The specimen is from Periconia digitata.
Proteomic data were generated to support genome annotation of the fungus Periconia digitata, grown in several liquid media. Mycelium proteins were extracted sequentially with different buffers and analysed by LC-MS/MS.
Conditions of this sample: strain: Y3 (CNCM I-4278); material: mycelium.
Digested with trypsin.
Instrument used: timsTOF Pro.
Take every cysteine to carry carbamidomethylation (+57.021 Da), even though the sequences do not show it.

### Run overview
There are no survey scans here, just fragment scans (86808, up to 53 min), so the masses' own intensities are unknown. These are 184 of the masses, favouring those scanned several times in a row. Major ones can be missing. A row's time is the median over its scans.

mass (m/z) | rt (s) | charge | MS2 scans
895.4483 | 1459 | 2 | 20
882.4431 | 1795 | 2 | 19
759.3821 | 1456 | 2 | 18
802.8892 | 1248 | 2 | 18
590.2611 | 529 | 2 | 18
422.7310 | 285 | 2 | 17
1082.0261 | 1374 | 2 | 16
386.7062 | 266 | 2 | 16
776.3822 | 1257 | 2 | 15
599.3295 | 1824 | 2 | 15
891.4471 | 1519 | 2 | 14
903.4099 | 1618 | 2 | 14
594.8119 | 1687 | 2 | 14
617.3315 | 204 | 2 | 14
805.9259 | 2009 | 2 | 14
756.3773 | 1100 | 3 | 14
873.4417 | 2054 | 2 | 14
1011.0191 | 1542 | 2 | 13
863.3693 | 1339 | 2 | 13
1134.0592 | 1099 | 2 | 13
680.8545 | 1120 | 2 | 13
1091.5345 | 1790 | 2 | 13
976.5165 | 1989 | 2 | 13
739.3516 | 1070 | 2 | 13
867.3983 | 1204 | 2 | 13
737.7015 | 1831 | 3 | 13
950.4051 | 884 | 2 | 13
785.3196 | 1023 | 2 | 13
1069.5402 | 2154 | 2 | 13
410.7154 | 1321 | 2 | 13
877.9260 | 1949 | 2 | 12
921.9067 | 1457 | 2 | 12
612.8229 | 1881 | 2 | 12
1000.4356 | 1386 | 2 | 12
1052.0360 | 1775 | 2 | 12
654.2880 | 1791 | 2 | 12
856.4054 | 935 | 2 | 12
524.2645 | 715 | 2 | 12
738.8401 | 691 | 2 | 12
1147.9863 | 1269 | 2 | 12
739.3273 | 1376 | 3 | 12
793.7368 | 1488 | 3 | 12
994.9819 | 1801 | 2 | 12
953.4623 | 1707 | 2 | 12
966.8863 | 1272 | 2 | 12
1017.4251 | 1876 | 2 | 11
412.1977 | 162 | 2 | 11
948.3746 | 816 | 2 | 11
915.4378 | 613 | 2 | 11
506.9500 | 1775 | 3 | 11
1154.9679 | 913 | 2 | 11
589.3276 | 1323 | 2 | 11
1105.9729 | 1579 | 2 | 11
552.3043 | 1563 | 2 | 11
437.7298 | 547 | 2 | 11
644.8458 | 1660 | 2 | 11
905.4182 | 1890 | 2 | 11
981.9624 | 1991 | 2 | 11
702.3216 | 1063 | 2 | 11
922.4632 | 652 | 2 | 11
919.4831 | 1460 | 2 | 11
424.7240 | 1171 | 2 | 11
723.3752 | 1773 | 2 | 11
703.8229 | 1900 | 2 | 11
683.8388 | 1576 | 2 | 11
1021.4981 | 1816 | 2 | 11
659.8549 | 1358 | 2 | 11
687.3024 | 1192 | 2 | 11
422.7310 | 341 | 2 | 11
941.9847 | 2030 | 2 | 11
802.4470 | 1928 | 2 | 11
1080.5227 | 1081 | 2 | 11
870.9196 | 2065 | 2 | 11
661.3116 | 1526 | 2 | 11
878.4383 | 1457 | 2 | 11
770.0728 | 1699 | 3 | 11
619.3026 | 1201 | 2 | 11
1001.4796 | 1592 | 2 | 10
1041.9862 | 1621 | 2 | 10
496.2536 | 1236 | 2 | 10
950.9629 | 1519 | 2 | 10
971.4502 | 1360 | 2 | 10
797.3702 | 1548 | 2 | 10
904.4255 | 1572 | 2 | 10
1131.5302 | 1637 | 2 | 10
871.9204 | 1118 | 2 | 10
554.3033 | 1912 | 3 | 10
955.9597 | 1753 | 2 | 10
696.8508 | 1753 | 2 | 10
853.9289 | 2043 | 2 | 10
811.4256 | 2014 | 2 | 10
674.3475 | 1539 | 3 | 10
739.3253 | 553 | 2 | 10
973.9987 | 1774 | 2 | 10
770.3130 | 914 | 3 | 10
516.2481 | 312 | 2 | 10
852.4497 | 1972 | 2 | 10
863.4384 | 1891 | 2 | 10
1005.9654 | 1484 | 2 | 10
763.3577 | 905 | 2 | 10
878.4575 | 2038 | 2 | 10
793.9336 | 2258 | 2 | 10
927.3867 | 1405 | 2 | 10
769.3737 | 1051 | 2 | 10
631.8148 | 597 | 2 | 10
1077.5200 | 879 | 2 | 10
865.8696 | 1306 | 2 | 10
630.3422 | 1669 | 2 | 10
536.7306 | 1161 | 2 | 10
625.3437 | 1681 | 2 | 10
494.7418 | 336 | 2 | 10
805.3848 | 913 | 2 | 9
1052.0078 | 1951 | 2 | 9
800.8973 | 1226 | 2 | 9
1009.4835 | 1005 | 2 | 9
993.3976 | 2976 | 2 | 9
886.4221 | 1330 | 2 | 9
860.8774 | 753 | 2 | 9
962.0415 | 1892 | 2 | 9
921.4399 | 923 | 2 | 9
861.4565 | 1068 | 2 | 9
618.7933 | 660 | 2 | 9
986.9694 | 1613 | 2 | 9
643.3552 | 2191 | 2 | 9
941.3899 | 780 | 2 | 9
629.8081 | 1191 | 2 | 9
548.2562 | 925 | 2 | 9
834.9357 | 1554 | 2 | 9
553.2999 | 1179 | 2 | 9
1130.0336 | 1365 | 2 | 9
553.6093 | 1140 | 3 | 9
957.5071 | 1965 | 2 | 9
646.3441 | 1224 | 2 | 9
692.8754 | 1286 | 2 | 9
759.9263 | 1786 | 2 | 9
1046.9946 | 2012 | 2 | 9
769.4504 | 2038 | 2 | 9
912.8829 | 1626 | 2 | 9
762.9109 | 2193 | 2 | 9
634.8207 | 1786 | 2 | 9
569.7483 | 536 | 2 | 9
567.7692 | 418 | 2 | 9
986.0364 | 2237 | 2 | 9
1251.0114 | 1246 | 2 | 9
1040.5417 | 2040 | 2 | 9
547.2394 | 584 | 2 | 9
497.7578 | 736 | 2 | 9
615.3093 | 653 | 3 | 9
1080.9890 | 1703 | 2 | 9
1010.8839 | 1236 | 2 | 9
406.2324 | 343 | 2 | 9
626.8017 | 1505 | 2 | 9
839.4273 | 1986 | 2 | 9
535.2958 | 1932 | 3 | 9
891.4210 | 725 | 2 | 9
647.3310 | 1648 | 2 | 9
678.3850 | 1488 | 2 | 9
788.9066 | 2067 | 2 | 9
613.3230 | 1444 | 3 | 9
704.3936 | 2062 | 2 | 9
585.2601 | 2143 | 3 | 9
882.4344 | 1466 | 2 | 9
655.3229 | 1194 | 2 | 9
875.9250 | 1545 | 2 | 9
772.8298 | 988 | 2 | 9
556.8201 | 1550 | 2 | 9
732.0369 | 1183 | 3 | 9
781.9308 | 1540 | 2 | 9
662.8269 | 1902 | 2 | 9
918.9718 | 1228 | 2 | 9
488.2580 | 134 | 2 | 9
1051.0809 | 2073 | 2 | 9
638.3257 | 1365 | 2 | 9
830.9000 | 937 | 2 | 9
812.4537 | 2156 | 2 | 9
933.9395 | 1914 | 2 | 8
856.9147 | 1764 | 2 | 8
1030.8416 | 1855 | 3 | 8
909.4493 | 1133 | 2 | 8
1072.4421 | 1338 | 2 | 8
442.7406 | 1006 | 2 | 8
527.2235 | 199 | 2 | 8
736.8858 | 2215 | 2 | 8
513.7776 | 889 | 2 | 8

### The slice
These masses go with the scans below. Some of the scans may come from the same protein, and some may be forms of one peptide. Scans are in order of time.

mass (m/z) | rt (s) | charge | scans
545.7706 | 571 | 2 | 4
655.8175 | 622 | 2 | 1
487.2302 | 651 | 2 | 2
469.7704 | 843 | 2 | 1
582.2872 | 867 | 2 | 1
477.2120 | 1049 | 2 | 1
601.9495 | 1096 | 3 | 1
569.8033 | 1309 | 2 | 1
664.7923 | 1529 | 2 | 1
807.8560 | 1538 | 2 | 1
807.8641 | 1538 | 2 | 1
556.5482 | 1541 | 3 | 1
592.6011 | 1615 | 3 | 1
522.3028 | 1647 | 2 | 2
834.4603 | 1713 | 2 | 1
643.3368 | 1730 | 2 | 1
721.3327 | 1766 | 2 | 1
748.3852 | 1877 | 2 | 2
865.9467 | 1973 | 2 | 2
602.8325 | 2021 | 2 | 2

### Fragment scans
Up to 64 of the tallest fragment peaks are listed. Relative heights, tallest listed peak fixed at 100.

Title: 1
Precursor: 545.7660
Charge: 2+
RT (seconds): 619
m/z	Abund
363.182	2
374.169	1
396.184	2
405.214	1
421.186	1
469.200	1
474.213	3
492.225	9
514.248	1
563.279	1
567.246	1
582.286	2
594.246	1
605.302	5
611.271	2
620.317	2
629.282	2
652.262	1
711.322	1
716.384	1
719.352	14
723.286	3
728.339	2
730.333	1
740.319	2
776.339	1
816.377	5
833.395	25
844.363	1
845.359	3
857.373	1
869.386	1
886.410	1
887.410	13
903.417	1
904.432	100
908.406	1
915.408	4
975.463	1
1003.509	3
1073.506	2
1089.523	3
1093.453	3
Fragment annotation: 363.182 y3+, 492.225 y4+, 605.302 y5+, 719.352 y6+, 833.395 y7+, 904.432 y8+, 1003.509 y9+, 728.339 b7+, 474.213 y4-H2O+, 816.377 y7-NH3+, 886.410 y8-H2O+, 887.410 y8-NH3+, 469.200 b5-NH3+, 582.286 b6-NH3+, 711.322 b7-NH3+
Sequence: SVANNLESEK
P(correct): 0.99
Source protein: Uncharacterized protein (PDIGIT_LOCUS2303, A0A9W4XEZ2)

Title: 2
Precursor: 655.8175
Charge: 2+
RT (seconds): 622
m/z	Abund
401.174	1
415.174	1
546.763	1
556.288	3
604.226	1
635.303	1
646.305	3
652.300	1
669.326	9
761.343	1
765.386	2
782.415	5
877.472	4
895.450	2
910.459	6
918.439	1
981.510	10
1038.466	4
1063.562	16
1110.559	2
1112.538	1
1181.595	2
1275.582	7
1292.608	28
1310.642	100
Fragment annotation: 669.326 y5+, 782.415 y6+, 910.459 y7+, 981.510 y8+, 1110.559 y9+, 1181.595 y10+, 401.174 b4+, 652.300 y5-NH3+, 765.386 y6-NH3+, 761.343 b7-H2O+
Sequence: EAEAQLHEEVR
P(correct): 0.99
Source protein: GDP/GTP exchange factor Sec2 N-terminal domain-containing protein (PDIGIT_LOCUS8866, A0A9W4XSC4)

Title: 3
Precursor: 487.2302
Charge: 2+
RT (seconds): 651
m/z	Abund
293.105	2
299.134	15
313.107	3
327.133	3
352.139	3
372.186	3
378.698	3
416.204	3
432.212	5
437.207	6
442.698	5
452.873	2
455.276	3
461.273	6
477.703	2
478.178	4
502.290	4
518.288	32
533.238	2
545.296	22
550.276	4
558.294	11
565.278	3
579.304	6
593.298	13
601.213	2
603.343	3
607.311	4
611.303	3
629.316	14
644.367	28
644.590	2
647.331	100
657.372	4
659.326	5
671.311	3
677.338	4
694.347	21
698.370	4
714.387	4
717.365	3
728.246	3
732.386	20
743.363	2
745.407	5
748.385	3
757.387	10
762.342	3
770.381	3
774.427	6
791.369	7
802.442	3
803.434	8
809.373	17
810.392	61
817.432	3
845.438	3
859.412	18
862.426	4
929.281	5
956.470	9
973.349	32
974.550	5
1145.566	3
Fragment annotation: 461.273 y5+, 518.288 y6+, 647.331 y7+, 810.392 y8+, 327.133 b2+, 629.316 y7-H2O+, 299.134 a2+
Sequence: YYEGGGLSK
P(correct): 0.99
Source protein: Uncharacterized protein (PDIGIT_LOCUS13595, A0A9W4URB3)

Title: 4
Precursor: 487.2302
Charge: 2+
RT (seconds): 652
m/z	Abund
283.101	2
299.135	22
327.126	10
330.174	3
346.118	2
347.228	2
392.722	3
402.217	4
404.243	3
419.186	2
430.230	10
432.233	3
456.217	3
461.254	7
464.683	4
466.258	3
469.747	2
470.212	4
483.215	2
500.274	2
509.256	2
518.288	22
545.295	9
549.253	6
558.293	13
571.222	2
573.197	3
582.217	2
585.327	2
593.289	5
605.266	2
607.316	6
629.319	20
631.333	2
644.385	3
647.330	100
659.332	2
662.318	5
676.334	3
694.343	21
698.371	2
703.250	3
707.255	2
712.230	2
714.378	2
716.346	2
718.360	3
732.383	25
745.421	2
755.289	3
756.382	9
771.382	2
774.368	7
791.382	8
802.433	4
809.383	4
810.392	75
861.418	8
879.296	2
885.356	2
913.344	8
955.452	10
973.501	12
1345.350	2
The same precursor as scan 3 and at about the same time. Shared peaks include scan 3's y6+, y7+ and y8+.
Fragment annotation: 347.228 y3+, 404.243 y4+, 518.288 y6+, 647.330 y7+, 810.392 y8+, 500.274 y6-H2O+, 629.319 y7-H2O+, 299.135 a2+
Sequence: YYEGGGLSK
P(correct): 0.99
Source protein: Uncharacterized protein (PDIGIT_LOCUS13595, A0A9W4URB3)

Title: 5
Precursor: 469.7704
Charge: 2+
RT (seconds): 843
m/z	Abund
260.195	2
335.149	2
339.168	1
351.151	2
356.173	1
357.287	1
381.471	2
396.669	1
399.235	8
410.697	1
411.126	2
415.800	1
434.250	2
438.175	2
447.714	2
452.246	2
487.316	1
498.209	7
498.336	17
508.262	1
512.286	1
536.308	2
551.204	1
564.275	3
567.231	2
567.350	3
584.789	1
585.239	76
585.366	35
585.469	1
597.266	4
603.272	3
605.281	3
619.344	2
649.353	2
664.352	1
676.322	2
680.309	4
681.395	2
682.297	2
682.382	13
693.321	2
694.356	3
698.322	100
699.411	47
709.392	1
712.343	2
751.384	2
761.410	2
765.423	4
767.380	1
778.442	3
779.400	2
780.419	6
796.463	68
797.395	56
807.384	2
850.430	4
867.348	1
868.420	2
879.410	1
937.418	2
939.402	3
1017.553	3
Fragment annotation: 498.336 y4+, 585.366 y5+, 699.411 y6+, 796.463 y7+, 434.250 y8++, 567.350 y5-H2O+, 681.395 y6-H2O+, 682.382 y6-NH3+, 778.442 y7-H2O+
Sequence: AAPNSPILR
P(correct): 0.99
Source protein: peptidyl-tRNA hydrolase (PDIGIT_LOCUS1230, A0A9W4XK92)

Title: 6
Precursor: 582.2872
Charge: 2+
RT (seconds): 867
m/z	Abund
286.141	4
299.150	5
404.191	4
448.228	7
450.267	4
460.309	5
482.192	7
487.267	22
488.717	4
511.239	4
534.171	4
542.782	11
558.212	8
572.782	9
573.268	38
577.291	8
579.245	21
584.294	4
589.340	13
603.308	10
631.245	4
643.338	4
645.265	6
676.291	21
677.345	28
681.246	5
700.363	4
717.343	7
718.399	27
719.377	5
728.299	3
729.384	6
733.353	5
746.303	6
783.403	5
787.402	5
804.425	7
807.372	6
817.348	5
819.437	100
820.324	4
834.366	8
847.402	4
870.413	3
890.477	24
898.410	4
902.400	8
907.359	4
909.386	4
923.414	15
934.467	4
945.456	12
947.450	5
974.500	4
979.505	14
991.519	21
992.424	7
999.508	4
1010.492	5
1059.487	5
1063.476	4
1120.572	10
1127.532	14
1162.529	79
Fragment annotation: 460.309 y4+, 718.399 y6+, 819.437 y7+, 890.477 y8+, 991.519 y9+, 974.500 y9-NH3+, 487.267 y9-H2O++, 898.410 b9-H2O+
Sequence: GDTATEEVLTK
P(correct): 0.90
Source protein: GDP/GTP exchange factor Sec2 N-terminal domain-containing protein (PDIGIT_LOCUS8866, A0A9W4XSC4)

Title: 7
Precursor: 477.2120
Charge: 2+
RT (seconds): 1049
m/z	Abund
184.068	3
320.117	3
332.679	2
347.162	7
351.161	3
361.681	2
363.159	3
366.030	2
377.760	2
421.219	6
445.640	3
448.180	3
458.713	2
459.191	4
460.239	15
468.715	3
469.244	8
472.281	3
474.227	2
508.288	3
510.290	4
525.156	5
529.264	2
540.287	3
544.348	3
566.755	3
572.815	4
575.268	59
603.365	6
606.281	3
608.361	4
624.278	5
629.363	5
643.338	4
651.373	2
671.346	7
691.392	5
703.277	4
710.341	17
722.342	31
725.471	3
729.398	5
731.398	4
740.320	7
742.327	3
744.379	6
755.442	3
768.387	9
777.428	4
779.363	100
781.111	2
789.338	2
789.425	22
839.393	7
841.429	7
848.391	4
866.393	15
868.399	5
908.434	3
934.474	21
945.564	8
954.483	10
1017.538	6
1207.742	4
Fragment annotation: 347.162 y3+, 460.239 y4+, 575.268 y5+, 722.342 y6+, 361.681 y6++, 779.363 y7+, 866.393 y8+, 848.391 y8-H2O+, 468.715 precursor-NH3++
Sequence: SSGFDLGDR
P(correct): 0.80
Source protein: Uncharacterized protein (PDIGIT_LOCUS13595, A0A9W4URB3), if the peptide is right

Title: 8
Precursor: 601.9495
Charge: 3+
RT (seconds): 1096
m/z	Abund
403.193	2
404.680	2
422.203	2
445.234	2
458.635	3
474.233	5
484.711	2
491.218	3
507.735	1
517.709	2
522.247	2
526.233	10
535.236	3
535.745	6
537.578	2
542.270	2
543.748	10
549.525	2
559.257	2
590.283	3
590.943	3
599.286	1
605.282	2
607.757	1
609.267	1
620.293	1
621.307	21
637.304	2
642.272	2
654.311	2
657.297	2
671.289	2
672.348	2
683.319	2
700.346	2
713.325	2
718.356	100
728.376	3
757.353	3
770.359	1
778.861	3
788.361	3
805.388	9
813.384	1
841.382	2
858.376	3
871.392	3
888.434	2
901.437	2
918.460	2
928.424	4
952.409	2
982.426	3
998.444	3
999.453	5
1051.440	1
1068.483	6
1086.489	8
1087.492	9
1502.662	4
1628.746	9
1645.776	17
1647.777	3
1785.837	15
Fragment annotation: 474.233 y5+, 621.307 y6+, 718.356 y7+, 805.388 y8+, 403.193 y8++, 1645.776 y16+, 700.346 b7+, 757.353 b8+, 871.392 b9+, 999.453 b10+, 1086.489 b11+, 543.748 b11++, 788.361 y8-NH3+, 1087.492 y11-NH3+, 778.861 y15-H2O++, 1628.746 y16-NH3+, 982.426 b10-NH3+, 491.218 b10-H2O++, 1068.483 b11-H2O+, 535.236 b11-NH3++, 657.297 b13-NH3++
Sequence: GTAGYHLGNQSPFGNAGR
P(correct): 0.90
Source protein: SURF4-domain-containing protein (PDIGIT_LOCUS563, A0A9W4U3L7)

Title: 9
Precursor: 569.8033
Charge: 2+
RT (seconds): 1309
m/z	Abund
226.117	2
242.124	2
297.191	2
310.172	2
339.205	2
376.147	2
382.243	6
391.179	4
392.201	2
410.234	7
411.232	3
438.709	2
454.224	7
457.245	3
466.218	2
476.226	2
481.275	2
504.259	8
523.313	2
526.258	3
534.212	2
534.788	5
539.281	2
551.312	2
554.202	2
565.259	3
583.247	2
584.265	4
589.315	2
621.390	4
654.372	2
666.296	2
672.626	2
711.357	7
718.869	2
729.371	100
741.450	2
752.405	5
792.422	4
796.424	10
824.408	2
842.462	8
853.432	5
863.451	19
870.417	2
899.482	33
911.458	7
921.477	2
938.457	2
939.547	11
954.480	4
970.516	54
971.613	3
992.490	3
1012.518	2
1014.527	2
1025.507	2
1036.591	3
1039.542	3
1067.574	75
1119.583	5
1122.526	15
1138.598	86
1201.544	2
Fragment annotation: 391.179 y3+, 504.259 y4+, 729.371 y6+, 842.462 y7+, 899.482 y8+, 970.516 y9+, 1067.574 y10+, 410.234 b5+, 863.451 b9+, 992.490 b10+, 711.357 y6-H2O+, 382.243 a5+, 1138.598 precursor+, 226.117 internal PQ, 454.224 internal PQLD
Sequence: APAGLPQLDEK
P(correct): 0.99
Source protein: SURF4-domain-containing protein (PDIGIT_LOCUS563, A0A9W4U3L7)

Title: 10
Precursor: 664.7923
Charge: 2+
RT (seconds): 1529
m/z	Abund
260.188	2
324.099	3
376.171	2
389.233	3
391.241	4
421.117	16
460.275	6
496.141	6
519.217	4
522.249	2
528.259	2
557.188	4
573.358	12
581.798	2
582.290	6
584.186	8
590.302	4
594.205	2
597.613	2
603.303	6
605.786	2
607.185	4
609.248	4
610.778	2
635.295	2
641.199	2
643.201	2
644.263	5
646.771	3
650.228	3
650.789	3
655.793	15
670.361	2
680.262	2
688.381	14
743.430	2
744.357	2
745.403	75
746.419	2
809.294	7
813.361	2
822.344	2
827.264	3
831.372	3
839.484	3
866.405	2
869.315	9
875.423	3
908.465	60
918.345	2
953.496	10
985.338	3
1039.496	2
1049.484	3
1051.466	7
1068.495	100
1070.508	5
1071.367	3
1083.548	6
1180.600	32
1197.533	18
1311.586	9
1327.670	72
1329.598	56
Fragment annotation: 389.233 y3+, 460.275 y4+, 573.358 y5+, 688.381 y6+, 745.403 y7+, 908.465 y8+, 1068.495 y9+, 1197.533 y10+, 421.117 b3+, 584.186 b4+, 641.199 b5+, 869.315 b7+, 670.361 y6-H2O+, 1051.466 y9-NH3+, 655.793 precursor-H2O++, 324.099 internal CY
Sequence: MECYGDIAEIK
P(correct): 0.99
Source protein: Uncharacterized protein (PDIGIT_LOCUS2303, A0A9W4XEZ2)

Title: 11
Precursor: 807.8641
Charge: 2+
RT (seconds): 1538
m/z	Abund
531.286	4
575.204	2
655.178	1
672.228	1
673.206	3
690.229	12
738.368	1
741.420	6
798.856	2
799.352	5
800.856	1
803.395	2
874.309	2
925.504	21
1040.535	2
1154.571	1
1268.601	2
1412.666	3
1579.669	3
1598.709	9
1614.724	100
Fragment annotation: 531.286 y4+, 741.420 y6+, 925.504 y8+, 1040.535 y9+, 1154.571 y10+, 1268.601 y11+, 1412.666 y13+, 575.204 b6+, 690.229 b7+, 874.309 b9+, 673.206 b7-NH3+, 798.856 precursor-H2O++, 799.352 precursor-NH3++, 1614.724 precursor+
Sequence: SDGSNNDPSPLDQLR
P(correct): 0.99
Source protein: SURF4-domain-containing protein (PDIGIT_LOCUS563, A0A9W4U3L7)

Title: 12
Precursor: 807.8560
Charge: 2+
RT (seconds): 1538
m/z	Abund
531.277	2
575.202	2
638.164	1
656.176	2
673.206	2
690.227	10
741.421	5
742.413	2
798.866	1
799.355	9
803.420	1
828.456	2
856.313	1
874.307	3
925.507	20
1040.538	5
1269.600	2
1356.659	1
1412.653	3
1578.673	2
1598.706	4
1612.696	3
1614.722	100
Same precursor as scan 11 and at about the same time. Shared peaks include that scan's b6+, b7+, b9+, y4+, y6+, y8+, y9+ and y13+.
Fragment annotation: 531.277 y4+, 741.421 y6+, 828.456 y7+, 925.507 y8+, 1040.538 y9+, 1412.653 y13+, 575.202 b6+, 690.227 b7+, 874.307 b9+, 673.206 b7-NH3+, 856.313 b9-H2O+, 798.866 precursor-H2O++, 799.355 precursor-NH3++, 1614.722 precursor+
Sequence: SDGSNNDPSPLDQLR
P(correct): 0.90
Source protein: SURF4-domain-containing protein (PDIGIT_LOCUS563, A0A9W4U3L7)

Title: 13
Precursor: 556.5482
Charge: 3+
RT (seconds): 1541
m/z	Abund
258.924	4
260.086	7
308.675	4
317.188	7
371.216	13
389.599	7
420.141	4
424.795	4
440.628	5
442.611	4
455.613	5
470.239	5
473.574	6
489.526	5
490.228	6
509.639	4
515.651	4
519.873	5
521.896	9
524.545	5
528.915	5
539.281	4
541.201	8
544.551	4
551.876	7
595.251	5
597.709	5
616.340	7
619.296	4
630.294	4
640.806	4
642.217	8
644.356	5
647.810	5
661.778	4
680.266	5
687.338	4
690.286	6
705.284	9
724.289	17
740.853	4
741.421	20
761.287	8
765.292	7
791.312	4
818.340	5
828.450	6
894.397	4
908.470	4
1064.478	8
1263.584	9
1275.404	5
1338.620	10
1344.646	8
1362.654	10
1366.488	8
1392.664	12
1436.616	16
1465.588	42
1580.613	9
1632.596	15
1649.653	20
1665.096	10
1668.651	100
Fragment annotation: 741.421 y6+, 371.216 y6++, 828.450 y7+, 1465.588 y13+, 1580.613 y14+, 260.086 b3+, 908.470 y8-NH3+, 595.251 y10-H2O++, 724.289 y13-H2O++
Sequence: SDGSNNDPSPLDQLR with an iron(III) ion in place of three protons (+52.911 Da); the site is not settled
P(correct): 0.35
Source protein: SURF4-domain-containing protein (PDIGIT_LOCUS563, A0A9W4U3L7), if the peptide is right

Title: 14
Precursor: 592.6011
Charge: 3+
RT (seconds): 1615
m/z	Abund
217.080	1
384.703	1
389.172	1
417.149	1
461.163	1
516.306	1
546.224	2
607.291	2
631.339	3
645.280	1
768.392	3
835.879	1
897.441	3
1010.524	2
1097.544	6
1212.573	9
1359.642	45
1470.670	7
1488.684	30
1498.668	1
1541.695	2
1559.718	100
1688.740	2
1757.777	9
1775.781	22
Fragment annotation: 516.306 y4+, 631.339 y5+, 768.392 y6+, 384.703 y6++, 897.441 y7+, 1010.524 y8+, 1097.544 y9+, 1212.573 y10+, 1359.642 y11+, 1488.684 y12+, 1559.718 y13+, 1688.740 y14+, 217.080 b2+, 1470.670 y12-H2O+, 1541.695 y13-H2O+, 835.879 y14-H2O++, 546.224 b5-H2O+
Sequence: SEAEFDSIEHDEVLR
P(correct): 0.99
Source protein: Uncharacterized protein (PDIGIT_LOCUS13595, A0A9W4URB3)

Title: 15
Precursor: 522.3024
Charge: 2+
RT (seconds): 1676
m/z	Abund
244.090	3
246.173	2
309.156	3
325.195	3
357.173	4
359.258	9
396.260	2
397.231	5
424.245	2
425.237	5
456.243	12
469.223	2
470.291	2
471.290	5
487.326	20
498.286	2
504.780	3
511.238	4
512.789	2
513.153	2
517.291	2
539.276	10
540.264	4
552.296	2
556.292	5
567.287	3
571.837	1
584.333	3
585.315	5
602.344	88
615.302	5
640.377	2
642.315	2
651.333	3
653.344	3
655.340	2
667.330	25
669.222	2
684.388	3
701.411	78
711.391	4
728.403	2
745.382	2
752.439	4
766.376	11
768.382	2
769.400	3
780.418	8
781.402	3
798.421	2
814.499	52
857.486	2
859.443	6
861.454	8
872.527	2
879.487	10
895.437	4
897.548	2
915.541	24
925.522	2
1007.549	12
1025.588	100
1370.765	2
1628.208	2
Fragment annotation: 359.258 y3+, 487.326 y4+, 602.344 y5+, 701.411 y6+, 814.499 y7+, 915.541 y8+, 798.421 b7+, 470.291 y4-NH3+, 584.333 y5-H2O+, 585.315 y5-NH3+, 684.388 y6-NH3+, 897.548 y8-H2O+, 424.245 b4-H2O+, 425.237 b4-NH3+, 539.276 b5-H2O+, 540.264 b5-NH3+, 667.330 b6-H2O+, 780.418 b7-H2O+, 781.402 b7-NH3+, 879.487 b8-H2O+, 244.090 internal DQ, 357.173 internal DQL, 456.243 internal LVDQ
Sequence: QTLVDQLVK
P(correct): 0.99
Source protein: Uncharacterized protein (PDIGIT_LOCUS2303, A0A9W4XEZ2)

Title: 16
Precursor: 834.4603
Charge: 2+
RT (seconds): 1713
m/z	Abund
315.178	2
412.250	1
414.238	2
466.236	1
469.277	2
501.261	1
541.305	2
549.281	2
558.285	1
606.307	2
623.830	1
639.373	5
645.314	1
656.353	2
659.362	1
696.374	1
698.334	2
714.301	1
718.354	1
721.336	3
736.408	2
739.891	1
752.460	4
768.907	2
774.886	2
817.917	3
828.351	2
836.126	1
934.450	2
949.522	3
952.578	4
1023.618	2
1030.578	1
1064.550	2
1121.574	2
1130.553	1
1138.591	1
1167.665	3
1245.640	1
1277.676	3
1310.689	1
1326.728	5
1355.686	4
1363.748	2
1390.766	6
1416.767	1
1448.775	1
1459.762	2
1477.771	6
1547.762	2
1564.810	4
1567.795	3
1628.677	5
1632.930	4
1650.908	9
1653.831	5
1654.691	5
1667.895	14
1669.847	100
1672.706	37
Fragment annotation: 412.250 y4+, 469.277 y5+, 639.373 y7+, 752.460 y8+, 952.578 y10+, 1023.618 y11+, 1167.665 y13+, 414.238 b4+, 501.261 b5+, 558.285 b6+, 645.314 b7+, 698.334 b8-H2O+
Sequence: TQIASGSATVLGIGPAPK
P(correct): 0.90
Source protein: peptidyl-tRNA hydrolase (PDIGIT_LOCUS1230, A0A9W4XK92)

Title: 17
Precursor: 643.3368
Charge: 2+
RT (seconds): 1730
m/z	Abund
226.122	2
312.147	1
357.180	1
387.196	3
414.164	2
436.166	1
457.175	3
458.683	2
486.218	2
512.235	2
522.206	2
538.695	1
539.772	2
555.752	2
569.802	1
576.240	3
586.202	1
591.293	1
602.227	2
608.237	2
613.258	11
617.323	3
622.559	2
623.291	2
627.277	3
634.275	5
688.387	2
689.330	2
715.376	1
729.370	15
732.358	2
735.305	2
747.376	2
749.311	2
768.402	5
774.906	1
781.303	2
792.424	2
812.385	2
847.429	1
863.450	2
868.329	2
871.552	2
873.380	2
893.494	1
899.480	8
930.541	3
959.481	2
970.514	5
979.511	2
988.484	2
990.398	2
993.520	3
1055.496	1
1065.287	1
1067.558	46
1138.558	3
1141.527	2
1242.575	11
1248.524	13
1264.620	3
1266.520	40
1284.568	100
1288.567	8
Compared with scan 9, the neutral mass is about 147.07 Da heavier. Recurring here: that scan's y6+, y8+, y9+ and y10+.
Fragment annotation: 729.370 y6+, 899.480 y8+, 970.514 y9+, 1067.558 y10+, 569.802 y11++, 387.196 b4+
Sequence: FAPAGLPQLDEK
P(correct): 0.90
Source protein: SURF4-domain-containing protein (PDIGIT_LOCUS563, A0A9W4U3L7)

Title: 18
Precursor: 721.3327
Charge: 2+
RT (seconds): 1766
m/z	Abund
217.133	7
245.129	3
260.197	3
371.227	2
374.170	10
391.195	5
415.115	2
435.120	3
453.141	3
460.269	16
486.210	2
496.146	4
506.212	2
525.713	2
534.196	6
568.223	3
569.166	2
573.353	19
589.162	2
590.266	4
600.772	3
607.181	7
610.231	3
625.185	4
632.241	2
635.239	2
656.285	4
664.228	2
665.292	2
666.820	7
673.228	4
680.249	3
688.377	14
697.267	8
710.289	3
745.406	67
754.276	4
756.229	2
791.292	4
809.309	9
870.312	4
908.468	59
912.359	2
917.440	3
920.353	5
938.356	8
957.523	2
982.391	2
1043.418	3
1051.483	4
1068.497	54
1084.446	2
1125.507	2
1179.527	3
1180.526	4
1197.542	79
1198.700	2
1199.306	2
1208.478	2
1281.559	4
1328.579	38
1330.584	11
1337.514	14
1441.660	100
Compared with scan 10, this peptide measures about 113.08 Da heavier. The peaks in common include that scan's y4+, y5+, y6+, y7+, y8+, y9+ and y10+. Shifted by that mass: that scan's b3+ to 534.196 (b4+ here), b4+ to 697.267 (b5+ here), b5+ to 754.276 (b6+ here), b7+ to 982.391 (b8+ here).
Fragment annotation: 260.197 y2+, 460.269 y4+, 573.353 y5+, 688.377 y6+, 745.406 y7+, 908.468 y8+, 1068.497 y9+, 1197.542 y10+, 1328.579 y11+, 245.129 b2+, 374.170 b3+, 534.196 b4+, 697.267 b5+, 754.276 b6+, 982.391 b8+, 371.227 y3-H2O+, 1051.483 y9-NH3+, 1179.527 y10-H2O+, 1180.526 y10-NH3+, 590.266 y10-H2O++, 656.285 y11-NH3++, 217.133 a2+, 1441.660 precursor+, 453.141 internal ECY, 496.146 internal CYGD
Sequence: LMECYGDIAEIK
P(correct): 0.99
Source protein: Uncharacterized protein (PDIGIT_LOCUS2303, A0A9W4XEZ2)

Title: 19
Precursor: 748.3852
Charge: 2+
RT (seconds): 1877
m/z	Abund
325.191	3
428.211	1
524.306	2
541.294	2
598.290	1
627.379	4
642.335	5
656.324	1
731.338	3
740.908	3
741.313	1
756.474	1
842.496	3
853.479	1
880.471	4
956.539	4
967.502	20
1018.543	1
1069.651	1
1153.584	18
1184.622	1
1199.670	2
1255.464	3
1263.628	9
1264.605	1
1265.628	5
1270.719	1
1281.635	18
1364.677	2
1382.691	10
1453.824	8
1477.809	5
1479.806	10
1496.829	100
Fragment annotation: 524.306 y4+, 880.471 y7+, 967.502 y8+, 1153.584 y9+, 1281.635 y10+, 1382.691 y11+, 731.338 b6+, 1263.628 y10-H2O+, 1264.605 y10-NH3+, 1364.677 y11-H2O+, 325.191 b3-H2O+, 598.290 b5-H2O+
Sequence: ITQWSDQLTYLK
P(correct): 0.99
Source protein: SURF4-domain-containing protein (PDIGIT_LOCUS563, A0A9W4U3L7)

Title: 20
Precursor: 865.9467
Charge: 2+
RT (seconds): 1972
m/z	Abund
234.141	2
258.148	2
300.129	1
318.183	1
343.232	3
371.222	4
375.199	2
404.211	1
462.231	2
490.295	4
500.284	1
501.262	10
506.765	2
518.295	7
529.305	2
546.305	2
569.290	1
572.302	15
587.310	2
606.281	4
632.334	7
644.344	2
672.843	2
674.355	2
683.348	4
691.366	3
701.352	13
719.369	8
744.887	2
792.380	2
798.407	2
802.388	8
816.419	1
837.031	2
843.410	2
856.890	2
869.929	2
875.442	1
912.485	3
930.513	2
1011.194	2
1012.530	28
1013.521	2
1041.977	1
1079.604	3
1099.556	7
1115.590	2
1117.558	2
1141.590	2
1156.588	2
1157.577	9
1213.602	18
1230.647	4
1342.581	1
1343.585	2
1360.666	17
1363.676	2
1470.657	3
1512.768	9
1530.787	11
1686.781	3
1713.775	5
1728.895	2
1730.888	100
Fragment annotation: 404.211 y3+, 501.262 y4+, 572.302 y5+, 701.352 y6+, 802.388 y7+, 1012.530 y9+, 506.765 y9++, 1099.556 y10+, 1156.588 y11+, 1213.602 y12+, 1360.666 y13+, 1530.787 y15+, 258.148 b3+, 371.222 b4+, 518.295 b5+, 632.334 b7+, 719.369 b8+, 816.419 b9+, 1230.647 b13+, 683.348 y6-H2O+, 1512.768 y15-H2O+, 500.284 b5-H2O+, 798.407 b9-H2O+, 1141.590 b12-H2O+, 343.232 a4+, 1730.888 precursor+, 375.199 internal GLFG
Sequence: SLGLFGGSPITEAPQEK
P(correct): 0.99
Source protein: peptidyl-tRNA hydrolase (PDIGIT_LOCUS1230, A0A9W4XK92)

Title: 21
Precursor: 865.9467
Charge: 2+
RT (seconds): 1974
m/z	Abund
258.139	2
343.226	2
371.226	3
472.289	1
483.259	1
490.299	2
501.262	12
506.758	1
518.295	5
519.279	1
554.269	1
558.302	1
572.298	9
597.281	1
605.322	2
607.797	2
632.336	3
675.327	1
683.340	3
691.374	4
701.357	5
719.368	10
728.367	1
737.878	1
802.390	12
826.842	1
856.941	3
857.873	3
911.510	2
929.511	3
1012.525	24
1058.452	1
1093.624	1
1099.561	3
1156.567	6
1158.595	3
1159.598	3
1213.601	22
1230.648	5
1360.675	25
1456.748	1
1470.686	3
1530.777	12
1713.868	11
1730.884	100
Same precursor as scan 20 and at about the same time. Shared peaks include scan 20's y6+, y7+, y9+, y10+, y11+, y12+, y13+ and y15+.
Fragment annotation: 501.262 y4+, 572.298 y5+, 701.357 y6+, 802.390 y7+, 1012.525 y9+, 1099.561 y10+, 1156.567 y11+, 1213.601 y12+, 1360.675 y13+, 1530.777 y15+, 371.226 b4+, 518.295 b5+, 632.336 b7+, 719.368 b8+, 929.511 b10+, 1159.598 b12+, 1230.648 b13+, 483.259 y4-H2O+, 683.340 y6-H2O+, 1456.748 y14-NH3+, 728.367 y14-H2O++, 911.510 b10-H2O+, 490.299 a5+, 691.374 a8+, 856.941 precursor-H2O++, 1730.884 precursor+
Sequence: SLGLFGGSPITEAPQEK
P(correct): 0.99
Source protein: peptidyl-tRNA hydrolase (PDIGIT_LOCUS1230, A0A9W4XK92)

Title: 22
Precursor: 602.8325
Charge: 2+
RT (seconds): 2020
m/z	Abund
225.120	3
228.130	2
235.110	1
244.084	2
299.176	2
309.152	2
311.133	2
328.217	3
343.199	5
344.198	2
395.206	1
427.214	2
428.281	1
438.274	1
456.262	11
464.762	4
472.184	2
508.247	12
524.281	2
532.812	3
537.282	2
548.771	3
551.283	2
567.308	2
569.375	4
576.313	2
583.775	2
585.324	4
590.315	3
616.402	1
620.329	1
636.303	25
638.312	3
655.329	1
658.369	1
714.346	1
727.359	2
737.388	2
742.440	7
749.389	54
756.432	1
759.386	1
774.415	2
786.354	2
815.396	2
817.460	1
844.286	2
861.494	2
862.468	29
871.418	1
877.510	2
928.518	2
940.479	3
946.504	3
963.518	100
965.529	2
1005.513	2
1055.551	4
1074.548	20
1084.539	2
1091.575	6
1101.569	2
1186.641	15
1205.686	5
Fragment annotation: 508.247 y4+, 636.303 y5+, 749.389 y6+, 862.468 y7+, 963.518 y8+, 1091.575 y9+, 343.199 b3+, 946.504 y8-NH3+, 1074.548 y9-NH3+, 537.282 y9-H2O++, 225.120 b2-NH3+, 438.274 b4-H2O+
Sequence: LQTLLQAFDR
P(correct): 0.99
Source protein: Uncharacterized protein (PDIGIT_LOCUS13595, A0A9W4URB3)

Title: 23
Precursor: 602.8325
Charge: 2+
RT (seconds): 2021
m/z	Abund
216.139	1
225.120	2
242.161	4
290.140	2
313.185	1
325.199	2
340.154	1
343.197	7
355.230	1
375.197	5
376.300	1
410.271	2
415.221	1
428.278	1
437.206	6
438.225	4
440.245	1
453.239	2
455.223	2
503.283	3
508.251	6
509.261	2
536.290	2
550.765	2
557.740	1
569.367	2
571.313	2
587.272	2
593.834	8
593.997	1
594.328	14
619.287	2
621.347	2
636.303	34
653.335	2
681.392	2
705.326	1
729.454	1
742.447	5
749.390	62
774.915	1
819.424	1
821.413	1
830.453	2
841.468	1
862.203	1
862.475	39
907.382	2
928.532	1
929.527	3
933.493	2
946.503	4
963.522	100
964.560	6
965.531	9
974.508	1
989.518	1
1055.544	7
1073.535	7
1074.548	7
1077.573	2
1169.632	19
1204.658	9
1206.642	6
The same precursor as scan 22 and at about the same time. The peaks in common include that scan's b3+, y4+, y5+, y6+, y7+ and y8+.
Fragment annotation: 437.206 y3+, 508.251 y4+, 636.303 y5+, 749.390 y6+, 375.197 y6++, 862.475 y7+, 963.522 y8+, 343.197 b3+, 569.367 b5+, 619.287 y5-NH3+, 946.503 y8-NH3+, 1074.548 y9-NH3+, 225.120 b2-NH3+, 593.834 precursor-H2O++, 594.328 precursor-NH3++, 1204.658 precursor+, 313.185 internal LQA, 355.230 internal LLQ
Sequence: LQTLLQAFDR
P(correct): 0.99
Source protein: Uncharacterized protein (PDIGIT_LOCUS13595, A0A9W4URB3)

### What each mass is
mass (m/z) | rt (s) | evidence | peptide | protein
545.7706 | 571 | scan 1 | SVANNLESEK | Uncharacterized protein (A0A9W4XEZ2)
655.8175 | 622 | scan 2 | EAEAQLHEEVR | GDP/GTP exchange factor Sec2 N-terminal domain-containing protein (A0A9W4XSC4)
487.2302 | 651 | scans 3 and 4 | YYEGGGLSK | Uncharacterized protein (A0A9W4URB3)
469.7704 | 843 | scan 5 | AAPNSPILR | peptidyl-tRNA hydrolase (A0A9W4XK92)
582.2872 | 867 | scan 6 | GDTATEEVLTK | GDP/GTP exchange factor Sec2 N-terminal domain-containing protein (A0A9W4XSC4)
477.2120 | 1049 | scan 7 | SSGFDLGDR (uncertain) | Uncharacterized protein (A0A9W4URB3), if the peptide is right
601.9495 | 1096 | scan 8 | GTAGYHLGNQSPFGNAGR | SURF4-domain-containing protein (A0A9W4U3L7)
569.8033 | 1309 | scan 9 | APAGLPQLDEK | SURF4-domain-containing protein (A0A9W4U3L7)
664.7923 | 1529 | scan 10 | MECYGDIAEIK | Uncharacterized protein (A0A9W4XEZ2)
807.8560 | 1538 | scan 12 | SDGSNNDPSPLDQLR | SURF4-domain-containing protein (A0A9W4U3L7)
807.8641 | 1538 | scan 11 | SDGSNNDPSPLDQLR | SURF4-domain-containing protein (A0A9W4U3L7)
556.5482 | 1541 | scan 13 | SDGSNNDPSPLDQLR + an iron(III) ion in place of three protons (+52.911 Da) (site open) (only a guess) | SURF4-domain-containing protein (A0A9W4U3L7), if the peptide is right
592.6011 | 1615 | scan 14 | SEAEFDSIEHDEVLR | Uncharacterized protein (A0A9W4URB3)
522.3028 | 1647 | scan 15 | QTLVDQLVK | Uncharacterized protein (A0A9W4XEZ2)
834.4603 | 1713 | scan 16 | TQIASGSATVLGIGPAPK | peptidyl-tRNA hydrolase (A0A9W4XK92)
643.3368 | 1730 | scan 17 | FAPAGLPQLDEK | SURF4-domain-containing protein (A0A9W4U3L7)
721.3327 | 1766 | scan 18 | LMECYGDIAEIK | Uncharacterized protein (A0A9W4XEZ2)
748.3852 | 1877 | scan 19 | ITQWSDQLTYLK | SURF4-domain-containing protein (A0A9W4U3L7)
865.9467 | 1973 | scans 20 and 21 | SLGLFGGSPITEAPQEK | peptidyl-tRNA hydrolase (A0A9W4XK92)
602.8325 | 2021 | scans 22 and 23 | LQTLLQAFDR | Uncharacterized protein (A0A9W4URB3)

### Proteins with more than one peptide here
- Scans 1, 10, 15 and 18: 4 peptides of Uncharacterized protein (PDIGIT_LOCUS2303, A0A9W4XEZ2). These scans cover residues 968-976, 1001-1010 and 1016-1027 of its 1756 residues.
- Scans 2 and 6: 2 peptides of GDP/GTP exchange factor Sec2 N-terminal domain-containing protein (PDIGIT_LOCUS8866, A0A9W4XSC4). These scans cover residues 768-778 and 787-797 of its 847 residues.
- Scans 3, 4, 14, 22 and 23: 3 peptides of Uncharacterized protein (PDIGIT_LOCUS13595, A0A9W4URB3). These scans cover residues 69-78, 93-101 and 104-118 of its 181 residues. Scan 7 may belong here too.
- Scans 5, 16, 20 and 21: 3 peptides of peptidyl-tRNA hydrolase (PDIGIT_LOCUS1230, A0A9W4XK92). These scans cover residues 32-48, 111-119 and 162-179 of its 192 residues.
- Scans 8, 9, 11, 12, 17 and 19: 5 peptides of SURF4-domain-containing protein (PDIGIT_LOCUS563, A0A9W4U3L7). These scans cover residues 6-38, 79-90 and 174-185 of its 304 residues. Scan 13 may belong here too.